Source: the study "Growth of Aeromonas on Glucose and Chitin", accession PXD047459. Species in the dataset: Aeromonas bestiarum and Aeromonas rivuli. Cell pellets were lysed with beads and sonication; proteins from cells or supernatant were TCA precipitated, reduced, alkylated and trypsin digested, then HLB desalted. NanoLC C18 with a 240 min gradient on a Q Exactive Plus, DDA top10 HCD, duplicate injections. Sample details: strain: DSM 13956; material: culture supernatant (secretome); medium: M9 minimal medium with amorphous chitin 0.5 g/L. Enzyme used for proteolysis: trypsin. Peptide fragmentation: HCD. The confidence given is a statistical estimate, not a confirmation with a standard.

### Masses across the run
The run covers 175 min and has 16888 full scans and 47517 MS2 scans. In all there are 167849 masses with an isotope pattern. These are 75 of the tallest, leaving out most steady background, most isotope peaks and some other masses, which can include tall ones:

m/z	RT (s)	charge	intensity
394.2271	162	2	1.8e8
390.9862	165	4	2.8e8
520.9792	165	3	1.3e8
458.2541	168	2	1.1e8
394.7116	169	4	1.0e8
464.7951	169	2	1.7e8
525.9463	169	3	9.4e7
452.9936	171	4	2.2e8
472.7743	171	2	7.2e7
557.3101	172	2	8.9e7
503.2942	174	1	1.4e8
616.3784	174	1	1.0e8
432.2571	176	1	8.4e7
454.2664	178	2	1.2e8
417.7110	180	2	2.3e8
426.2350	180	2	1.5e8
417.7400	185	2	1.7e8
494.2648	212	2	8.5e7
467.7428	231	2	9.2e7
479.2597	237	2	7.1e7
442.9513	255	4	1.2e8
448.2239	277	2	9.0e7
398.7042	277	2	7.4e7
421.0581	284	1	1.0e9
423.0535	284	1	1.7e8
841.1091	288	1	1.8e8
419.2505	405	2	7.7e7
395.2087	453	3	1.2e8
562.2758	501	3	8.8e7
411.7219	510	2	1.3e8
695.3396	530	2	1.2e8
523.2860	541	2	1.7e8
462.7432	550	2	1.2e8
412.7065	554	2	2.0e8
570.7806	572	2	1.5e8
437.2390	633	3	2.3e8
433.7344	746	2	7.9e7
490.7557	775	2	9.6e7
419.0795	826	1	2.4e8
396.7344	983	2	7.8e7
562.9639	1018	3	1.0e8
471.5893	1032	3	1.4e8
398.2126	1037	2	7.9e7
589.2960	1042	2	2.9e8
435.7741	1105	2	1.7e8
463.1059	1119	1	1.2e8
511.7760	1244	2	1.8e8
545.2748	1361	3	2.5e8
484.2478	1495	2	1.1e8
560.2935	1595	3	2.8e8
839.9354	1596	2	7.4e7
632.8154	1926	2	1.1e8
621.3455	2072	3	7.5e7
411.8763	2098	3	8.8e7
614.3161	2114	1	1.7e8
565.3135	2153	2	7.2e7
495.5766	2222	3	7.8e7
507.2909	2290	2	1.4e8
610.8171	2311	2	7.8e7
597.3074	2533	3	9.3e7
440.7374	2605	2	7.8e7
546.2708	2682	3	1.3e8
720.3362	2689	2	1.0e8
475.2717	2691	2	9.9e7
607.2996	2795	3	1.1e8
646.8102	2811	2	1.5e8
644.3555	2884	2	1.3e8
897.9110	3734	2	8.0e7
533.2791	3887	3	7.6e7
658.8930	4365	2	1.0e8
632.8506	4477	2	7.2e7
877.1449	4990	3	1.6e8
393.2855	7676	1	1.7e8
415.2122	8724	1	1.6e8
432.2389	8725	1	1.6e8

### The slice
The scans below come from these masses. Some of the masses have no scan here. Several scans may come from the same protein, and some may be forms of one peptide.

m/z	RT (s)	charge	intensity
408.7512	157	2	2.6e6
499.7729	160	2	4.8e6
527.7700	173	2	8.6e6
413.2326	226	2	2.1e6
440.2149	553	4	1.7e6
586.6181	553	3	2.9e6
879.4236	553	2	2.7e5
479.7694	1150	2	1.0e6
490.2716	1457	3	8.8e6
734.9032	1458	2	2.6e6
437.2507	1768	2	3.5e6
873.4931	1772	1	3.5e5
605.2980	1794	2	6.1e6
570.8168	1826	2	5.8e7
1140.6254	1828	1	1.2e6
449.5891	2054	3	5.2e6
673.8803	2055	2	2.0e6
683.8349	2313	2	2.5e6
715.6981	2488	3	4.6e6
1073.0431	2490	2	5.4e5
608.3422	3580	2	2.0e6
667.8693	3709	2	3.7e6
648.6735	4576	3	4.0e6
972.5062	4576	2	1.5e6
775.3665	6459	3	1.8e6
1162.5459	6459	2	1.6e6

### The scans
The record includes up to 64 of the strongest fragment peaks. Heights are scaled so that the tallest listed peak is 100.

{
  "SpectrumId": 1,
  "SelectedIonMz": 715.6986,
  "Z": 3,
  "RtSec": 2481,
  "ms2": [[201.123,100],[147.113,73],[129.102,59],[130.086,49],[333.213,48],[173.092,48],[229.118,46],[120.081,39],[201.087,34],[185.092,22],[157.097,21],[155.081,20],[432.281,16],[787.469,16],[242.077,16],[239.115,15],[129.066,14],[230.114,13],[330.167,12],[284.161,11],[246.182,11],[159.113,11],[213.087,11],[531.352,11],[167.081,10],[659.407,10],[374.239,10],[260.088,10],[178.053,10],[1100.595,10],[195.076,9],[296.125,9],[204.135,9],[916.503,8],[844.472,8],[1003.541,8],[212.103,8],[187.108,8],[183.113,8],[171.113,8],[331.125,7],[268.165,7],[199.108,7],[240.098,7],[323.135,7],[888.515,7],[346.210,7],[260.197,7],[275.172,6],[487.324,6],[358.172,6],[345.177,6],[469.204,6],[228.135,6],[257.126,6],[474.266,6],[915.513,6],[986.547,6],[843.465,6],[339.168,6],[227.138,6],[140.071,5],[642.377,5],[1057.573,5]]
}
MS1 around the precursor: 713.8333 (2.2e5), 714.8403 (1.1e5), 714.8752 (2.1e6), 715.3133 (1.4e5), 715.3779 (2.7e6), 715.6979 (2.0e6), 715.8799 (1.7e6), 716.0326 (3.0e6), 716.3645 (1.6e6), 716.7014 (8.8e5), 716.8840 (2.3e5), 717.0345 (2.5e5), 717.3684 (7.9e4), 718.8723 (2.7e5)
Assigned peaks: 147.113 y1 +K | 246.182 y2 +V | 333.213 y3 +S | 432.281 y4 +V | 531.352 y5 +V | 659.407 y6 +Q | 787.469 y7 +Q | 888.515 y8 +T | 201.087 b2 +AE | 129.102 y1-18 | 130.086 y1-17 | 642.377 y6-17 | 173.092 a2 | 330.167 internal VET | 358.172 internal TQQ | 120.081 immonium F
Leading candidate: AEFATHTVDGVETQQVVSVK (90%)
Protein: Cytochrome c1 (OB959_13295, A0AAW7I9B4, Aeromonas bestiarum)

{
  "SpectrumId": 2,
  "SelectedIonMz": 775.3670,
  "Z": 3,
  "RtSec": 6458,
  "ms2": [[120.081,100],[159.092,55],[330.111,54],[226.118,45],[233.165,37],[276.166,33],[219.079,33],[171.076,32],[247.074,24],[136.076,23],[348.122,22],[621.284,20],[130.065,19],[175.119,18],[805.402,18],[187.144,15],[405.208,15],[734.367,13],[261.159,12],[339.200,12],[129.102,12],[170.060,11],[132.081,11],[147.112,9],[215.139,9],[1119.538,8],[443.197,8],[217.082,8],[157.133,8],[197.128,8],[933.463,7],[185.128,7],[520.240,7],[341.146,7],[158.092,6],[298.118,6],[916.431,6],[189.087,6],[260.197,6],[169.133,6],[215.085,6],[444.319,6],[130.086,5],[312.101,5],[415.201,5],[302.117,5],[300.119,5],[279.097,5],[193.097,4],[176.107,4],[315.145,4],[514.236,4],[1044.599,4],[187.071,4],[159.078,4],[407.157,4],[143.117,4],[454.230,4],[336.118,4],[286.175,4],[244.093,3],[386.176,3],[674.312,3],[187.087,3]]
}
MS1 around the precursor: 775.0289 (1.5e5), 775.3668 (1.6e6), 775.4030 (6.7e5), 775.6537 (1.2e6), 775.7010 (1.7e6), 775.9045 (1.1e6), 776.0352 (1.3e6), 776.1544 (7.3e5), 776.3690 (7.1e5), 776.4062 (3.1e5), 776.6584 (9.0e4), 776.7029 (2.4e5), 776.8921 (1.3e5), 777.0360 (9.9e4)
Assigned peaks: 175.119 y1 +R | 276.166 y2 +T | 405.208 y3 +E | 520.240 y4 +D | 621.284 y5 +T | 734.367 y6 +I | 805.402 y7 +A | 933.463 y8 +Q | 1119.538 y9 +W | 247.074 b2 +DM | 348.122 b3 +T | 158.092 y1-17 | 916.431 y8-17 | 330.111 b3-18 | 443.197 b4-18 | 514.236 b5-18 | 219.079 a2 | 157.133 internal IA-28 | 185.128 internal IA | 187.144 internal TI-28 | 189.087 internal TD-28 | 197.128 internal TI-18 | 215.139 internal TI | 217.082 internal TD | 226.118 internal PQ | 279.097 internal YD | 286.175 internal TIA | 315.145 internal WQ | 336.118 internal GYD | 339.200 internal PQL | 341.146 internal DPQ | 407.157 internal AGYD | 454.230 internal DPQL | 136.076 immonium Y | 159.092 immonium W
Leading candidate: DMTIAGYDPQLWQAITDETR (99%)
Protein: Serine hydroxymethyltransferase (glyA, A0AAP4JBY5, Aeromonas bestiarum)

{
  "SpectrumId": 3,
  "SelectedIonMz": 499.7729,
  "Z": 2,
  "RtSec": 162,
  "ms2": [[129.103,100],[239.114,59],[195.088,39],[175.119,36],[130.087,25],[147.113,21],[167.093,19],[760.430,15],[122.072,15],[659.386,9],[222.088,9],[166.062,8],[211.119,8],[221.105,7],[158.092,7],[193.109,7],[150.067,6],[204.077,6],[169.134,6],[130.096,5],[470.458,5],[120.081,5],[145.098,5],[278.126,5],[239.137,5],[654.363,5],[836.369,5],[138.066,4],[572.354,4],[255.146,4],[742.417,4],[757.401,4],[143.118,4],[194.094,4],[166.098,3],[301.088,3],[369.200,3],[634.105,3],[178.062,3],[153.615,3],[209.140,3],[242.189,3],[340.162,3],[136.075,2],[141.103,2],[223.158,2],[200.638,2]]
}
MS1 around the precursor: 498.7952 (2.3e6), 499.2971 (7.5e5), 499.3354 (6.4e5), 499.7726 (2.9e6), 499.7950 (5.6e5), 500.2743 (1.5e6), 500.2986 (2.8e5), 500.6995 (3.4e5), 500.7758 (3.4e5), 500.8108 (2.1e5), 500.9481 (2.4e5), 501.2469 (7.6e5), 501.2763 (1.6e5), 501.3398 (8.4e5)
Assigned peaks: 175.119 y1 +R | 572.354 y5 | 659.386 y6 +S | 760.430 y7 +T | 239.114 b2 +TH | 340.162 b3 +T | 158.092 y1-17 | 742.417 y7-18 | 221.105 b2-18 | 211.119 a2
Leading candidate: THTSGVQIR (98%)
Protein: Phenylalanine--tRNA ligase alpha subunit (pheS, A0AAP4JBK8, Aeromonas bestiarum)

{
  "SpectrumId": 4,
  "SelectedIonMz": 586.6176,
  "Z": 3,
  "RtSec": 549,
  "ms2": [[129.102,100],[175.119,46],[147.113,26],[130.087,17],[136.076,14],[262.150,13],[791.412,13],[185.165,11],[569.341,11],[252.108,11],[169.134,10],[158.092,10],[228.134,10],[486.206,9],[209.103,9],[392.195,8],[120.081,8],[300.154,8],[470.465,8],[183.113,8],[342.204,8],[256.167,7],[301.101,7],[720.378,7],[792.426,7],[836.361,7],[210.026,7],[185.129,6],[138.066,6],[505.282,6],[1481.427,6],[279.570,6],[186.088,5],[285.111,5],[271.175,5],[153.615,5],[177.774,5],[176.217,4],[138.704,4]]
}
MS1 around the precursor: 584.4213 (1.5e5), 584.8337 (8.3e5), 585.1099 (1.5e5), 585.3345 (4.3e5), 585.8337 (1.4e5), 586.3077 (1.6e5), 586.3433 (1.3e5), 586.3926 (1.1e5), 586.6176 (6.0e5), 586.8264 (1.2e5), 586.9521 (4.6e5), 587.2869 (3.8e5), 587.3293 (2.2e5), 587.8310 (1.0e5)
Assigned peaks: 147.113 y1 +K | 392.195 y4 +GGM | 505.282 y5 +L | 720.378 y8 +GAS | 791.412 y9 +A | 252.108 b2 +HN | 486.206 b4 +AY | 129.102 y1-18 | 130.087 y1-17 | 228.134 internal VAG | 136.076 immonium Y
Leading candidate: HNAYHGSTVAGASLGGMK (90%)
Protein: Aspartate aminotransferase family protein (OB959_16340, A0AAW7HZK0, Aeromonas bestiarum)

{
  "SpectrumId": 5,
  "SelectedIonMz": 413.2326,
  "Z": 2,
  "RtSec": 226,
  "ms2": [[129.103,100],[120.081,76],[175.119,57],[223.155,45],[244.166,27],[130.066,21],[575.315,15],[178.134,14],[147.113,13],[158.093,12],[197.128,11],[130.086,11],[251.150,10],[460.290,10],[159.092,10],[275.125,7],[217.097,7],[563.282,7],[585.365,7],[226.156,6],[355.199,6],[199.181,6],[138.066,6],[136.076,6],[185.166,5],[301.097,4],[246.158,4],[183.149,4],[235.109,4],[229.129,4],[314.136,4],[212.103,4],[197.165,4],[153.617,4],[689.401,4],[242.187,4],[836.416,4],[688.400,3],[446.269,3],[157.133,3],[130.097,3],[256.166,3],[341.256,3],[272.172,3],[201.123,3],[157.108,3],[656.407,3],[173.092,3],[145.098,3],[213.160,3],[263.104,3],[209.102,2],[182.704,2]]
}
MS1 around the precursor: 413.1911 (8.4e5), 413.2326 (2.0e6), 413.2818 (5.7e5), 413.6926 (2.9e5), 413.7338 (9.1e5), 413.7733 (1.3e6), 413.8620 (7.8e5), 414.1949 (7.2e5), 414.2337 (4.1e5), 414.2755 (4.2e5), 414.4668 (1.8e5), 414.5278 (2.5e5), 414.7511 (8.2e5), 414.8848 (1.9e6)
Assigned peaks: 175.119 y1 +R | 246.158 y2 +A | 460.290 y4 +LT | 575.315 y5 +D | 688.400 y6 +I | 251.150 b2 +HI | 157.108 y1-18 | 158.093 y1-17 | 229.129 y2-17 | 223.155 a2
Leading candidate: HIDLTAR (98%)
Protein: Ribosome maturation factor RimM (rimM, A0AAP4JDM7, Aeromonas bestiarum)

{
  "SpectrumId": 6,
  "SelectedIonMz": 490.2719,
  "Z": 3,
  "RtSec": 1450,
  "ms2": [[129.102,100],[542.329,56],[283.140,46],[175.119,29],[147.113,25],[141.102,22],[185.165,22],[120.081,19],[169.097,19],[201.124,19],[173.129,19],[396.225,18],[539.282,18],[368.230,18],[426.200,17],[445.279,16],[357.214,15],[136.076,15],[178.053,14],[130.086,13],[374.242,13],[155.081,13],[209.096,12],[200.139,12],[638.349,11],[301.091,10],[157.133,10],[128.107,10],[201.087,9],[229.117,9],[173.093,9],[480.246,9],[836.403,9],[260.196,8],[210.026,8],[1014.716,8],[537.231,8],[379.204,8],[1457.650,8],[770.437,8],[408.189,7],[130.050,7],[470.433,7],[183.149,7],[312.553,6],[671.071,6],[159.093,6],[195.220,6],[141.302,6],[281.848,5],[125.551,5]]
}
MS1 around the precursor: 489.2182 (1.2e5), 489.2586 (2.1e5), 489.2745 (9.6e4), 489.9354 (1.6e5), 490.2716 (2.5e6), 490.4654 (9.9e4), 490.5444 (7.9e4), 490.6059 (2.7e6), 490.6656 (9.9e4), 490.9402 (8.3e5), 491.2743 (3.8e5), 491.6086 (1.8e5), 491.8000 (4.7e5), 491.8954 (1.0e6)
Assigned peaks: 147.113 y1 +K | 260.196 y2 +L | 374.242 y3 +N | 445.279 y4 +A | 542.329 y5 +P | 201.087 b2 +EA | 129.102 y1-18 | 130.086 y1-17 | 357.214 y3-17 | 426.200 b4-18 | 539.282 b5-18 | 638.349 b6-18 | 173.093 a2 | 283.140 internal PAN | 396.225 internal PANL
Leading candidate: EAKDLVEAAPANLK (90%)
Protein: Large ribosomal subunit protein bL12 (rplL, A0AAP4N251, Aeromonas bestiarum)

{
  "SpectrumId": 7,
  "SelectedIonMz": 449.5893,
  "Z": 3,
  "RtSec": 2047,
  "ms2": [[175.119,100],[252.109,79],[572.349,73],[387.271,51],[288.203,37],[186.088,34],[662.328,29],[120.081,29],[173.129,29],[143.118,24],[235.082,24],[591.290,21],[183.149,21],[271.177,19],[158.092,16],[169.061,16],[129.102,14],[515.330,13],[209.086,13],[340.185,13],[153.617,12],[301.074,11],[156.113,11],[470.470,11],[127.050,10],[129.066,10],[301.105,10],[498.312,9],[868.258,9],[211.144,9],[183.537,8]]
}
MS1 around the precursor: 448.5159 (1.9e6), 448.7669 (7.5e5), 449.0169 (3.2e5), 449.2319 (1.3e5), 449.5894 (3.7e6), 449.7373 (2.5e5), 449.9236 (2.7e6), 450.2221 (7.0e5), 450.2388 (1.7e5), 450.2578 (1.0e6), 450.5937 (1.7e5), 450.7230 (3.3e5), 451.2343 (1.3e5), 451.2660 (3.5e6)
Assigned peaks: 175.119 y1 +R | 288.203 y2 +L | 387.271 y3 +V | 515.330 y4 +Q | 572.349 y5 +G | 252.109 b2 +NH | 591.290 b5 +PIE | 662.328 b6 +A | 158.092 y1-17 | 271.177 y2-17 | 235.082 b2-17 | 183.149 internal PI-28 | 186.088 internal GQ | 211.144 internal PI | 340.185 internal PIE
Leading candidate: NHPIEAIGQVLR (99%)
Protein: Ketol-acid reductoisomerase (NADP(+)) (ilvC, A0AAW7IK02, Aeromonas bestiarum)

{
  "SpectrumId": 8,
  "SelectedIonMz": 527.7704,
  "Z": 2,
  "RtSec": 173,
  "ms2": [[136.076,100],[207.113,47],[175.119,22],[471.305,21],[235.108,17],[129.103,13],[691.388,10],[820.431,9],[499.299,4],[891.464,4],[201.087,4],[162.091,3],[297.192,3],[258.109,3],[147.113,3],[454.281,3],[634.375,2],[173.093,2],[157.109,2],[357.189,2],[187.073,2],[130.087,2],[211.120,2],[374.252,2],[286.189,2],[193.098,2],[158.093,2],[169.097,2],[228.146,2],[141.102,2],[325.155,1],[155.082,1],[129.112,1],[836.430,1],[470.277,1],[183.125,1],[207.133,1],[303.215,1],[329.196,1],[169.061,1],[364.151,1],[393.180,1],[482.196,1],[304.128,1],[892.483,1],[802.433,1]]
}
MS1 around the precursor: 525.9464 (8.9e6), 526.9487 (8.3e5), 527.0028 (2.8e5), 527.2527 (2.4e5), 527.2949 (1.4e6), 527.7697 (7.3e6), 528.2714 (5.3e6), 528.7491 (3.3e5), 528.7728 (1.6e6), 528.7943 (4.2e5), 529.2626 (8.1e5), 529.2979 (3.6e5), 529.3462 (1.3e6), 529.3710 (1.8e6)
Assigned peaks: 175.119 y1 +R | 303.215 y2 +K | 374.252 y3 +A | 471.305 y4 +P | 634.375 y5 +Y | 691.388 y6 +G | 820.431 y7 +E | 891.464 y8 +A | 235.108 b2 +YA | 364.151 b3 +E | 157.109 y1-18 | 158.093 y1-17 | 286.189 y2-17 | 454.281 y4-17 | 207.113 a2 | 141.102 internal PA-28 | 169.061 internal EG-18 | 169.097 internal PA | 173.093 internal AE-28 | 187.073 internal EG | 201.087 internal AE | 258.109 internal AEG | 297.192 internal PAK | 129.112 immonium R | 136.076 immonium Y
Leading candidate: YAEGYPAKR (99%)
Protein: Serine hydroxymethyltransferase (glyA, A0AAP4JBY5, Aeromonas bestiarum)

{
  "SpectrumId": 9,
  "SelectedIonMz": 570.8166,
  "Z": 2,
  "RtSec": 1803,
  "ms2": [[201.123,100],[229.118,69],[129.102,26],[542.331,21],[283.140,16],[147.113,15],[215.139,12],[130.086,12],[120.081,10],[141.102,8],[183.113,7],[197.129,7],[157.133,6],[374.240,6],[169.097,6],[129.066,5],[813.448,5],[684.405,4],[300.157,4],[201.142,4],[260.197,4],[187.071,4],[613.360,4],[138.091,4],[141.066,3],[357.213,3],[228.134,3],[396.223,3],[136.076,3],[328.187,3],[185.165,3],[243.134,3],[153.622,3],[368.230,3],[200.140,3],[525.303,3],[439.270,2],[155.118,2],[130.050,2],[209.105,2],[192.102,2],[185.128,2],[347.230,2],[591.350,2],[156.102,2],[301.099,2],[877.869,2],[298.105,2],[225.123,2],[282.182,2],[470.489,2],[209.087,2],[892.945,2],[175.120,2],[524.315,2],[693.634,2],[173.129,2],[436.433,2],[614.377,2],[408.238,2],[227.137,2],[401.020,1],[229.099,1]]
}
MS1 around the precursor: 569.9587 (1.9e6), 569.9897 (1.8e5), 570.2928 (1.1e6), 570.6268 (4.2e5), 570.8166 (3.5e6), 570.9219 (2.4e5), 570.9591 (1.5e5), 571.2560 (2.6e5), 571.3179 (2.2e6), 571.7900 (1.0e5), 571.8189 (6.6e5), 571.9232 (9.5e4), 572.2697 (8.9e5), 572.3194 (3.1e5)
Compared with scan 6, this peptide measures about 328.18 Da lighter. Recurring here: that scan's y1, y2, y3 and y5.
Assigned peaks: 147.113 y1 +K | 260.197 y2 +L | 374.240 y3 +N | 542.331 y5 +PA | 684.405 y7 +AA | 813.448 y8 +E | 229.118 b2 +DL | 328.187 b3 +V | 129.102 y1-18 | 130.086 y1-17 | 357.213 y3-17 | 525.303 y5-17 | 201.123 a2 | 141.102 internal AP-28 | 169.097 internal AP | 200.140 internal NL-28 | 228.134 internal NL | 283.140 internal PAN | 300.157 internal VEA | 396.223 internal PANL
Leading candidate: DLVEAAPANLK (99%)
Protein: Large ribosomal subunit protein bL12 (rplL, A0AAP4N251, Aeromonas bestiarum)

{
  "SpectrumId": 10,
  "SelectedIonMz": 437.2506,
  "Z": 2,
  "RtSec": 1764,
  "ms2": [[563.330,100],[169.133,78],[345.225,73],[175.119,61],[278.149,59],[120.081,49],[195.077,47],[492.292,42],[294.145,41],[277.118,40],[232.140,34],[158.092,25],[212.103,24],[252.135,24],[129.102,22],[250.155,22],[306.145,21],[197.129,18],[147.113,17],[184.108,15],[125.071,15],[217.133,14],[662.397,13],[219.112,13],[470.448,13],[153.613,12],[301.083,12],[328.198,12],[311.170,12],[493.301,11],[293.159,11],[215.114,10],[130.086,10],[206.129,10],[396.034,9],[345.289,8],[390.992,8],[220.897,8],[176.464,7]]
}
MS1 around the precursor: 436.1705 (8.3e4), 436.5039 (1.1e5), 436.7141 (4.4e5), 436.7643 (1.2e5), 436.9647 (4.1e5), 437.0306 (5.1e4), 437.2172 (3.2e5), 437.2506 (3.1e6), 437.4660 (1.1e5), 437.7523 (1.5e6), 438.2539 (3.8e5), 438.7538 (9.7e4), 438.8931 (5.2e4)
Assigned peaks: 175.119 y1 +R | 232.140 y2 +G | 345.225 y3 +L | 492.292 y4 +F | 563.330 y5 +A | 662.397 y6 +V | 212.103 b2 +NP | 311.170 b3 +V | 158.092 y1-17 | 215.114 y2-17 | 328.198 y3-17 | 195.077 b2-17 | 293.159 b3-18 | 294.145 b3-17 | 184.108 a2 | 169.133 internal PV-28 | 197.129 internal PV | 219.112 internal AF | 120.081 immonium F
Leading candidate: NPVAFLGR (99%)
Protein: Thiol:disulfide interchange protein (OB935_12605, A0AAP4N1Y2, Aeromonas bestiarum)

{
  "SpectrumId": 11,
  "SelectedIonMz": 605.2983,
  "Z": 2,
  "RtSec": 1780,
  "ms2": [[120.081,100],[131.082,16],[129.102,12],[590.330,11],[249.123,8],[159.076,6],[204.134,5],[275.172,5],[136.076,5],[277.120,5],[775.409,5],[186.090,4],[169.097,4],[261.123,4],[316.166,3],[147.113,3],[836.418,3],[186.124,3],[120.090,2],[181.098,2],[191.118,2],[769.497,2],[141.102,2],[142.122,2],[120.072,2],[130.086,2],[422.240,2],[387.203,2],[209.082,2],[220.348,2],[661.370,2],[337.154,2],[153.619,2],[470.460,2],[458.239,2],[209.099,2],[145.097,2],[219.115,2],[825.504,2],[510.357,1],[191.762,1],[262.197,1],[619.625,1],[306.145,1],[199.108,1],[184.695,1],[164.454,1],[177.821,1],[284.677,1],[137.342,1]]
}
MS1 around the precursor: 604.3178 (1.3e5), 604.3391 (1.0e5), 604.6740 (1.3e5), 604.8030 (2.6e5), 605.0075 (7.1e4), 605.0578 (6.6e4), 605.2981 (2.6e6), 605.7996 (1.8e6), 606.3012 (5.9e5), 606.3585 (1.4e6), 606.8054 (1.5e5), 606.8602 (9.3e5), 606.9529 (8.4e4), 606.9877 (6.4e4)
Assigned peaks: 147.113 y1 +K | 204.134 y2 +G | 275.172 y3 +A | 422.240 y4 +F | 590.330 y6 +PA | 661.370 y7 +A | 775.409 y8 +N | 159.076 b2 +SA | 306.145 b3 +F | 129.102 y1-18 | 130.086 y1-17 | 186.124 y2-18 | 131.082 a2 | 141.102 internal AP-28 | 169.097 internal AP | 191.118 internal AF-28 | 219.115 internal AF | 249.123 internal FE-28 | 277.120 internal FE | 316.166 internal PAF | 387.203 internal APAF | 120.081 immonium F
Leading candidate: SAFENAPAFAGK (99%)
Protein: Ketol-acid reductoisomerase (NADP(+)) (ilvC, A0AAW7IK02, Aeromonas bestiarum)

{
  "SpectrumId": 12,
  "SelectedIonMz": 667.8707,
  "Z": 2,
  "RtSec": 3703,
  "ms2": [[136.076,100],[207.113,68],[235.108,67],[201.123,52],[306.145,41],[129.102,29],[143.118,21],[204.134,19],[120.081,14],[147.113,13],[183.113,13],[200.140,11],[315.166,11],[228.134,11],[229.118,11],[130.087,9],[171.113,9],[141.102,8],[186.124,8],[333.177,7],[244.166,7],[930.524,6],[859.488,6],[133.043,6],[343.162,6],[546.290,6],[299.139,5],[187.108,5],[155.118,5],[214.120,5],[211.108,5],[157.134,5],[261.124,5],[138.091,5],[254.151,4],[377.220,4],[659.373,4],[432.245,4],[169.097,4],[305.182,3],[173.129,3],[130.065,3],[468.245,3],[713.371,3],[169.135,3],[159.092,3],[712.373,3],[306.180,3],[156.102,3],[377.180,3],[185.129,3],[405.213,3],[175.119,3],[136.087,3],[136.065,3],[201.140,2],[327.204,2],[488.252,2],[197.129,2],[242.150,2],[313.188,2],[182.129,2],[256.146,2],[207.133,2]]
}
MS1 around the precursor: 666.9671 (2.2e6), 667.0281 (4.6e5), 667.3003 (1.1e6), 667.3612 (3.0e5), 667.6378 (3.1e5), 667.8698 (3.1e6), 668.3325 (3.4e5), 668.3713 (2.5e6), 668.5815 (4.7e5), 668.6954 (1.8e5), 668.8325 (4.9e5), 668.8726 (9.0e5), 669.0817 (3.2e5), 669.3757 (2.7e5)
Assigned peaks: 147.113 y1 +K | 204.134 y2 +G | 333.177 y3 +E | 432.245 y4 +V | 546.290 y5 +N | 659.373 y6 +L | 859.488 y8 +SL | 930.524 y9 +A | 235.108 b2 +AY | 306.145 b3 +A | 405.213 b4 +V | 129.102 y1-18 | 130.087 y1-17 | 186.124 y2-18 | 187.108 y2-17 | 315.166 y3-18 | 207.113 a2 | 377.220 a4 | 143.118 internal AV-28 | 171.113 internal AV | 173.129 internal SL-28 | 183.113 internal SL-18 | 200.140 internal LN-28 | 201.123 internal SL | 211.108 internal VE-18 | 214.120 internal NV | 228.134 internal LN | 229.118 internal VE | 242.150 internal AVA | 327.204 internal LNV | 343.162 internal NVE | 136.076 immonium Y
Leading candidate: AYAVASLLNVEGK (99%)
Protein: Thiol:disulfide interchange protein (OB935_12605, A0AAP4N1Y2, Aeromonas bestiarum)

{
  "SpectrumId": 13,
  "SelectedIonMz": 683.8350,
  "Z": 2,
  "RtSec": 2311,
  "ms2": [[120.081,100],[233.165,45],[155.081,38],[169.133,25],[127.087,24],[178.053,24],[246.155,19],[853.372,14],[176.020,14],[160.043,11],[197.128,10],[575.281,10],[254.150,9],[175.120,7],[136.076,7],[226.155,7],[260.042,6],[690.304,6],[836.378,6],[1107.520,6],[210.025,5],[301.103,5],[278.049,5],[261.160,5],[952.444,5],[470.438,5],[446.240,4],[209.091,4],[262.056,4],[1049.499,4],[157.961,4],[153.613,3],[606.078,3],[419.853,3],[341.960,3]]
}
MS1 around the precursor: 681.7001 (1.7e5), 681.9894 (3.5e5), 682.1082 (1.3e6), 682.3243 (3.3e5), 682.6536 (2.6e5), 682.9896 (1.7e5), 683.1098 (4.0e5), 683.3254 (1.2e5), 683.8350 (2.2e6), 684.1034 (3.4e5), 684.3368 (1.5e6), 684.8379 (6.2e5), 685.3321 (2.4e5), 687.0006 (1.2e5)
Assigned peaks: 175.120 y1 +R | 246.155 y2 +A | 446.240 y4 +AE | 575.281 y5 +E | 690.304 y6 +D | 853.372 y7 +Y | 952.444 y8 +V | 1049.499 y9 +P | 261.160 b2 +FI | 233.165 a2 | 127.087 internal GP-28 | 155.081 internal GP | 169.133 internal PV-28 | 197.128 internal PV | 254.150 internal GPV | 120.081 immonium F | 136.076 immonium Y
Leading candidate: FIGPVYDEAEAR (99%)
Protein: Carbamate kinase (arcC, A0AAW7IC00, Aeromonas bestiarum)

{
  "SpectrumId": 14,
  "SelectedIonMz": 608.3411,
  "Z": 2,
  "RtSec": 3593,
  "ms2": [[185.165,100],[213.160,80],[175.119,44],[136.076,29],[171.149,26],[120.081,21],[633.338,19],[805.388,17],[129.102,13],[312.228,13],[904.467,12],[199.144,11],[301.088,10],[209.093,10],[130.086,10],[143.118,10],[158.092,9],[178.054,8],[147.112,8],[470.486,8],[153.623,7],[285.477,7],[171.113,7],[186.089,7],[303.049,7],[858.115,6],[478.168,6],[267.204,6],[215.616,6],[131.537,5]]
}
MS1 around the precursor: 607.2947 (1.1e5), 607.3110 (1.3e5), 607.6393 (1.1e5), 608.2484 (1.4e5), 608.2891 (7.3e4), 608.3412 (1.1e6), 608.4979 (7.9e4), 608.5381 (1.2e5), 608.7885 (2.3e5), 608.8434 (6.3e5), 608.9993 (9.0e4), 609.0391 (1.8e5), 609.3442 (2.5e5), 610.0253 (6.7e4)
Assigned peaks: 175.119 y1 +R | 633.338 y5 | 805.388 y7 +GD | 213.160 b2 +VL | 312.228 b3 +V | 158.092 y1-17 | 185.165 a2 | 171.149 internal VV-28 | 199.144 internal VV
Leading candidate: VLVVGDVMLDR (99%)
Protein: Bifunctional protein HldE (hldE, A0AAP4JD49, Aeromonas bestiarum)

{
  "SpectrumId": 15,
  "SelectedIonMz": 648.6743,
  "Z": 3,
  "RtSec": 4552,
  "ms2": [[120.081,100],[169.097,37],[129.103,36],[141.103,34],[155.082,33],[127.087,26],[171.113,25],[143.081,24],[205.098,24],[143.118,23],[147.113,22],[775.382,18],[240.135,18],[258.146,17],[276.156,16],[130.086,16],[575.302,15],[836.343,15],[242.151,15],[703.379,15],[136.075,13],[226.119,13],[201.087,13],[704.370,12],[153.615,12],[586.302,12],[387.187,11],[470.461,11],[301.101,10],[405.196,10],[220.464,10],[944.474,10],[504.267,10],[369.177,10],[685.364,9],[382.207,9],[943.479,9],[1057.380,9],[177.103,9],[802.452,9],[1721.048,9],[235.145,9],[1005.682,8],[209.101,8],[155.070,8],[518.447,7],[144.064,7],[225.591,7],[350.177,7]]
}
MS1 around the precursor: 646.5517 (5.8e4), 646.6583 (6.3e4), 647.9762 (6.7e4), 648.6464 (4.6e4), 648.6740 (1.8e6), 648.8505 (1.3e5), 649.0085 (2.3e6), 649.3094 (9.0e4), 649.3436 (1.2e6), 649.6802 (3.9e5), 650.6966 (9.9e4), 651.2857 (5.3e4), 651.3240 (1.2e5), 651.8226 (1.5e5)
Assigned peaks: 147.113 y1 +K | 276.156 y2 +E | 405.196 y3 +E | 504.267 y4 +V | 575.302 y5 +A | 775.382 y7 +AE | 943.479 y9 +PA | 205.098 b2 +FG | 703.379 b8 | 802.452 b9 +V | 129.103 y1-18 | 130.086 y1-17 | 258.146 y2-18 | 387.187 y3-18 | 685.364 b8-18 | 177.103 a2 | 226.119 internal AGP | 240.135 internal PAA | 242.151 internal AAV | 369.177 internal PAAE | 120.081 immonium F | 944.474 y9 isotope
Leading candidate: FGVSAAVAVAAGPAAEAVEEK (99%)
Protein: Large ribosomal subunit protein bL12 (rplL, A0AAP4N251, Aeromonas bestiarum)

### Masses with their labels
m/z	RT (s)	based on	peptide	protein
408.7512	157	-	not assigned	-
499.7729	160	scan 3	THTSGVQIR	pheS
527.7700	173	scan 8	YAEGYPAKR	glyA
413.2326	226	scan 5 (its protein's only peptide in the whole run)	HIDLTAR	rimM (rests on one peptide)
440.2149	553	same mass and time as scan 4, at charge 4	HNAYHGSTVAGASLGGMK	Aspartate aminotransferase family protein (A0AAW7HZK0)
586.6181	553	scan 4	HNAYHGSTVAGASLGGMK	Aspartate aminotransferase family protein (A0AAW7HZK0)
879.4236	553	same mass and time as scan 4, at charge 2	HNAYHGSTVAGASLGGMK	Aspartate aminotransferase family protein (A0AAW7HZK0)
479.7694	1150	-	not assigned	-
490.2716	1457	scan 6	EAKDLVEAAPANLK	rplL
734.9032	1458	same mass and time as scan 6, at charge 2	EAKDLVEAAPANLK	rplL
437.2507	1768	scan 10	NPVAFLGR	Thiol:disulfide interchange protein (A0AAP4N1Y2)
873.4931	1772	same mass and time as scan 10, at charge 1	NPVAFLGR	Thiol:disulfide interchange protein (A0AAP4N1Y2)
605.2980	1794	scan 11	SAFENAPAFAGK	ilvC
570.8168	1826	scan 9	DLVEAAPANLK	rplL
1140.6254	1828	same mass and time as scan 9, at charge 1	DLVEAAPANLK	rplL
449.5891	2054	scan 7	NHPIEAIGQVLR	ilvC
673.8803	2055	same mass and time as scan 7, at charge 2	NHPIEAIGQVLR	ilvC
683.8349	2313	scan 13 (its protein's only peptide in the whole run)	FIGPVYDEAEAR	arcC (rests on one peptide)
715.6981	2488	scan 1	AEFATHTVDGVETQQVVSVK	Cytochrome c1 (A0AAW7I9B4)
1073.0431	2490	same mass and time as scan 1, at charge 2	AEFATHTVDGVETQQVVSVK	Cytochrome c1 (A0AAW7I9B4)
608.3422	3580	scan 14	VLVVGDVMLDR	hldE
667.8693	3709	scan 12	AYAVASLLNVEGK	Thiol:disulfide interchange protein (A0AAP4N1Y2)
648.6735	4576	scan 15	FGVSAAVAVAAGPAAEAVEEK	rplL
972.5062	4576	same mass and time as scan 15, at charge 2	FGVSAAVAVAAGPAAEAVEEK	rplL
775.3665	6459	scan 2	DMTIAGYDPQLWQAITDETR	glyA
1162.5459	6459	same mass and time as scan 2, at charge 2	DMTIAGYDPQLWQAITDETR	glyA

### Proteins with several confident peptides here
- Scans 2 and 8: 2 peptides of Serine hydroxymethyltransferase (glyA, A0AAP4JBY5, Aeromonas bestiarum). These scans cover residues 5-24 and 55-63 of its 417 residues.
- Scans 6, 9 and 15: 3 peptides of Large ribosomal subunit protein bL12 (rplL, A0AAP4N251, Aeromonas bestiarum). These scans cover residues 31-51 and 82-95 of its 120 residues.
- Scans 7 and 11: 2 peptides of Ketol-acid reductoisomerase (NADP(+)) (ilvC, A0AAW7IK02, Aeromonas bestiarum). These scans cover residues 337-348 and 469-480 of its 493 residues.
- Scans 10 and 12: 2 peptides of Thiol:disulfide interchange protein (OB935_12605, A0AAP4N1Y2, Aeromonas bestiarum). These scans cover residues 76-83 and 92-104 of its 202 residues.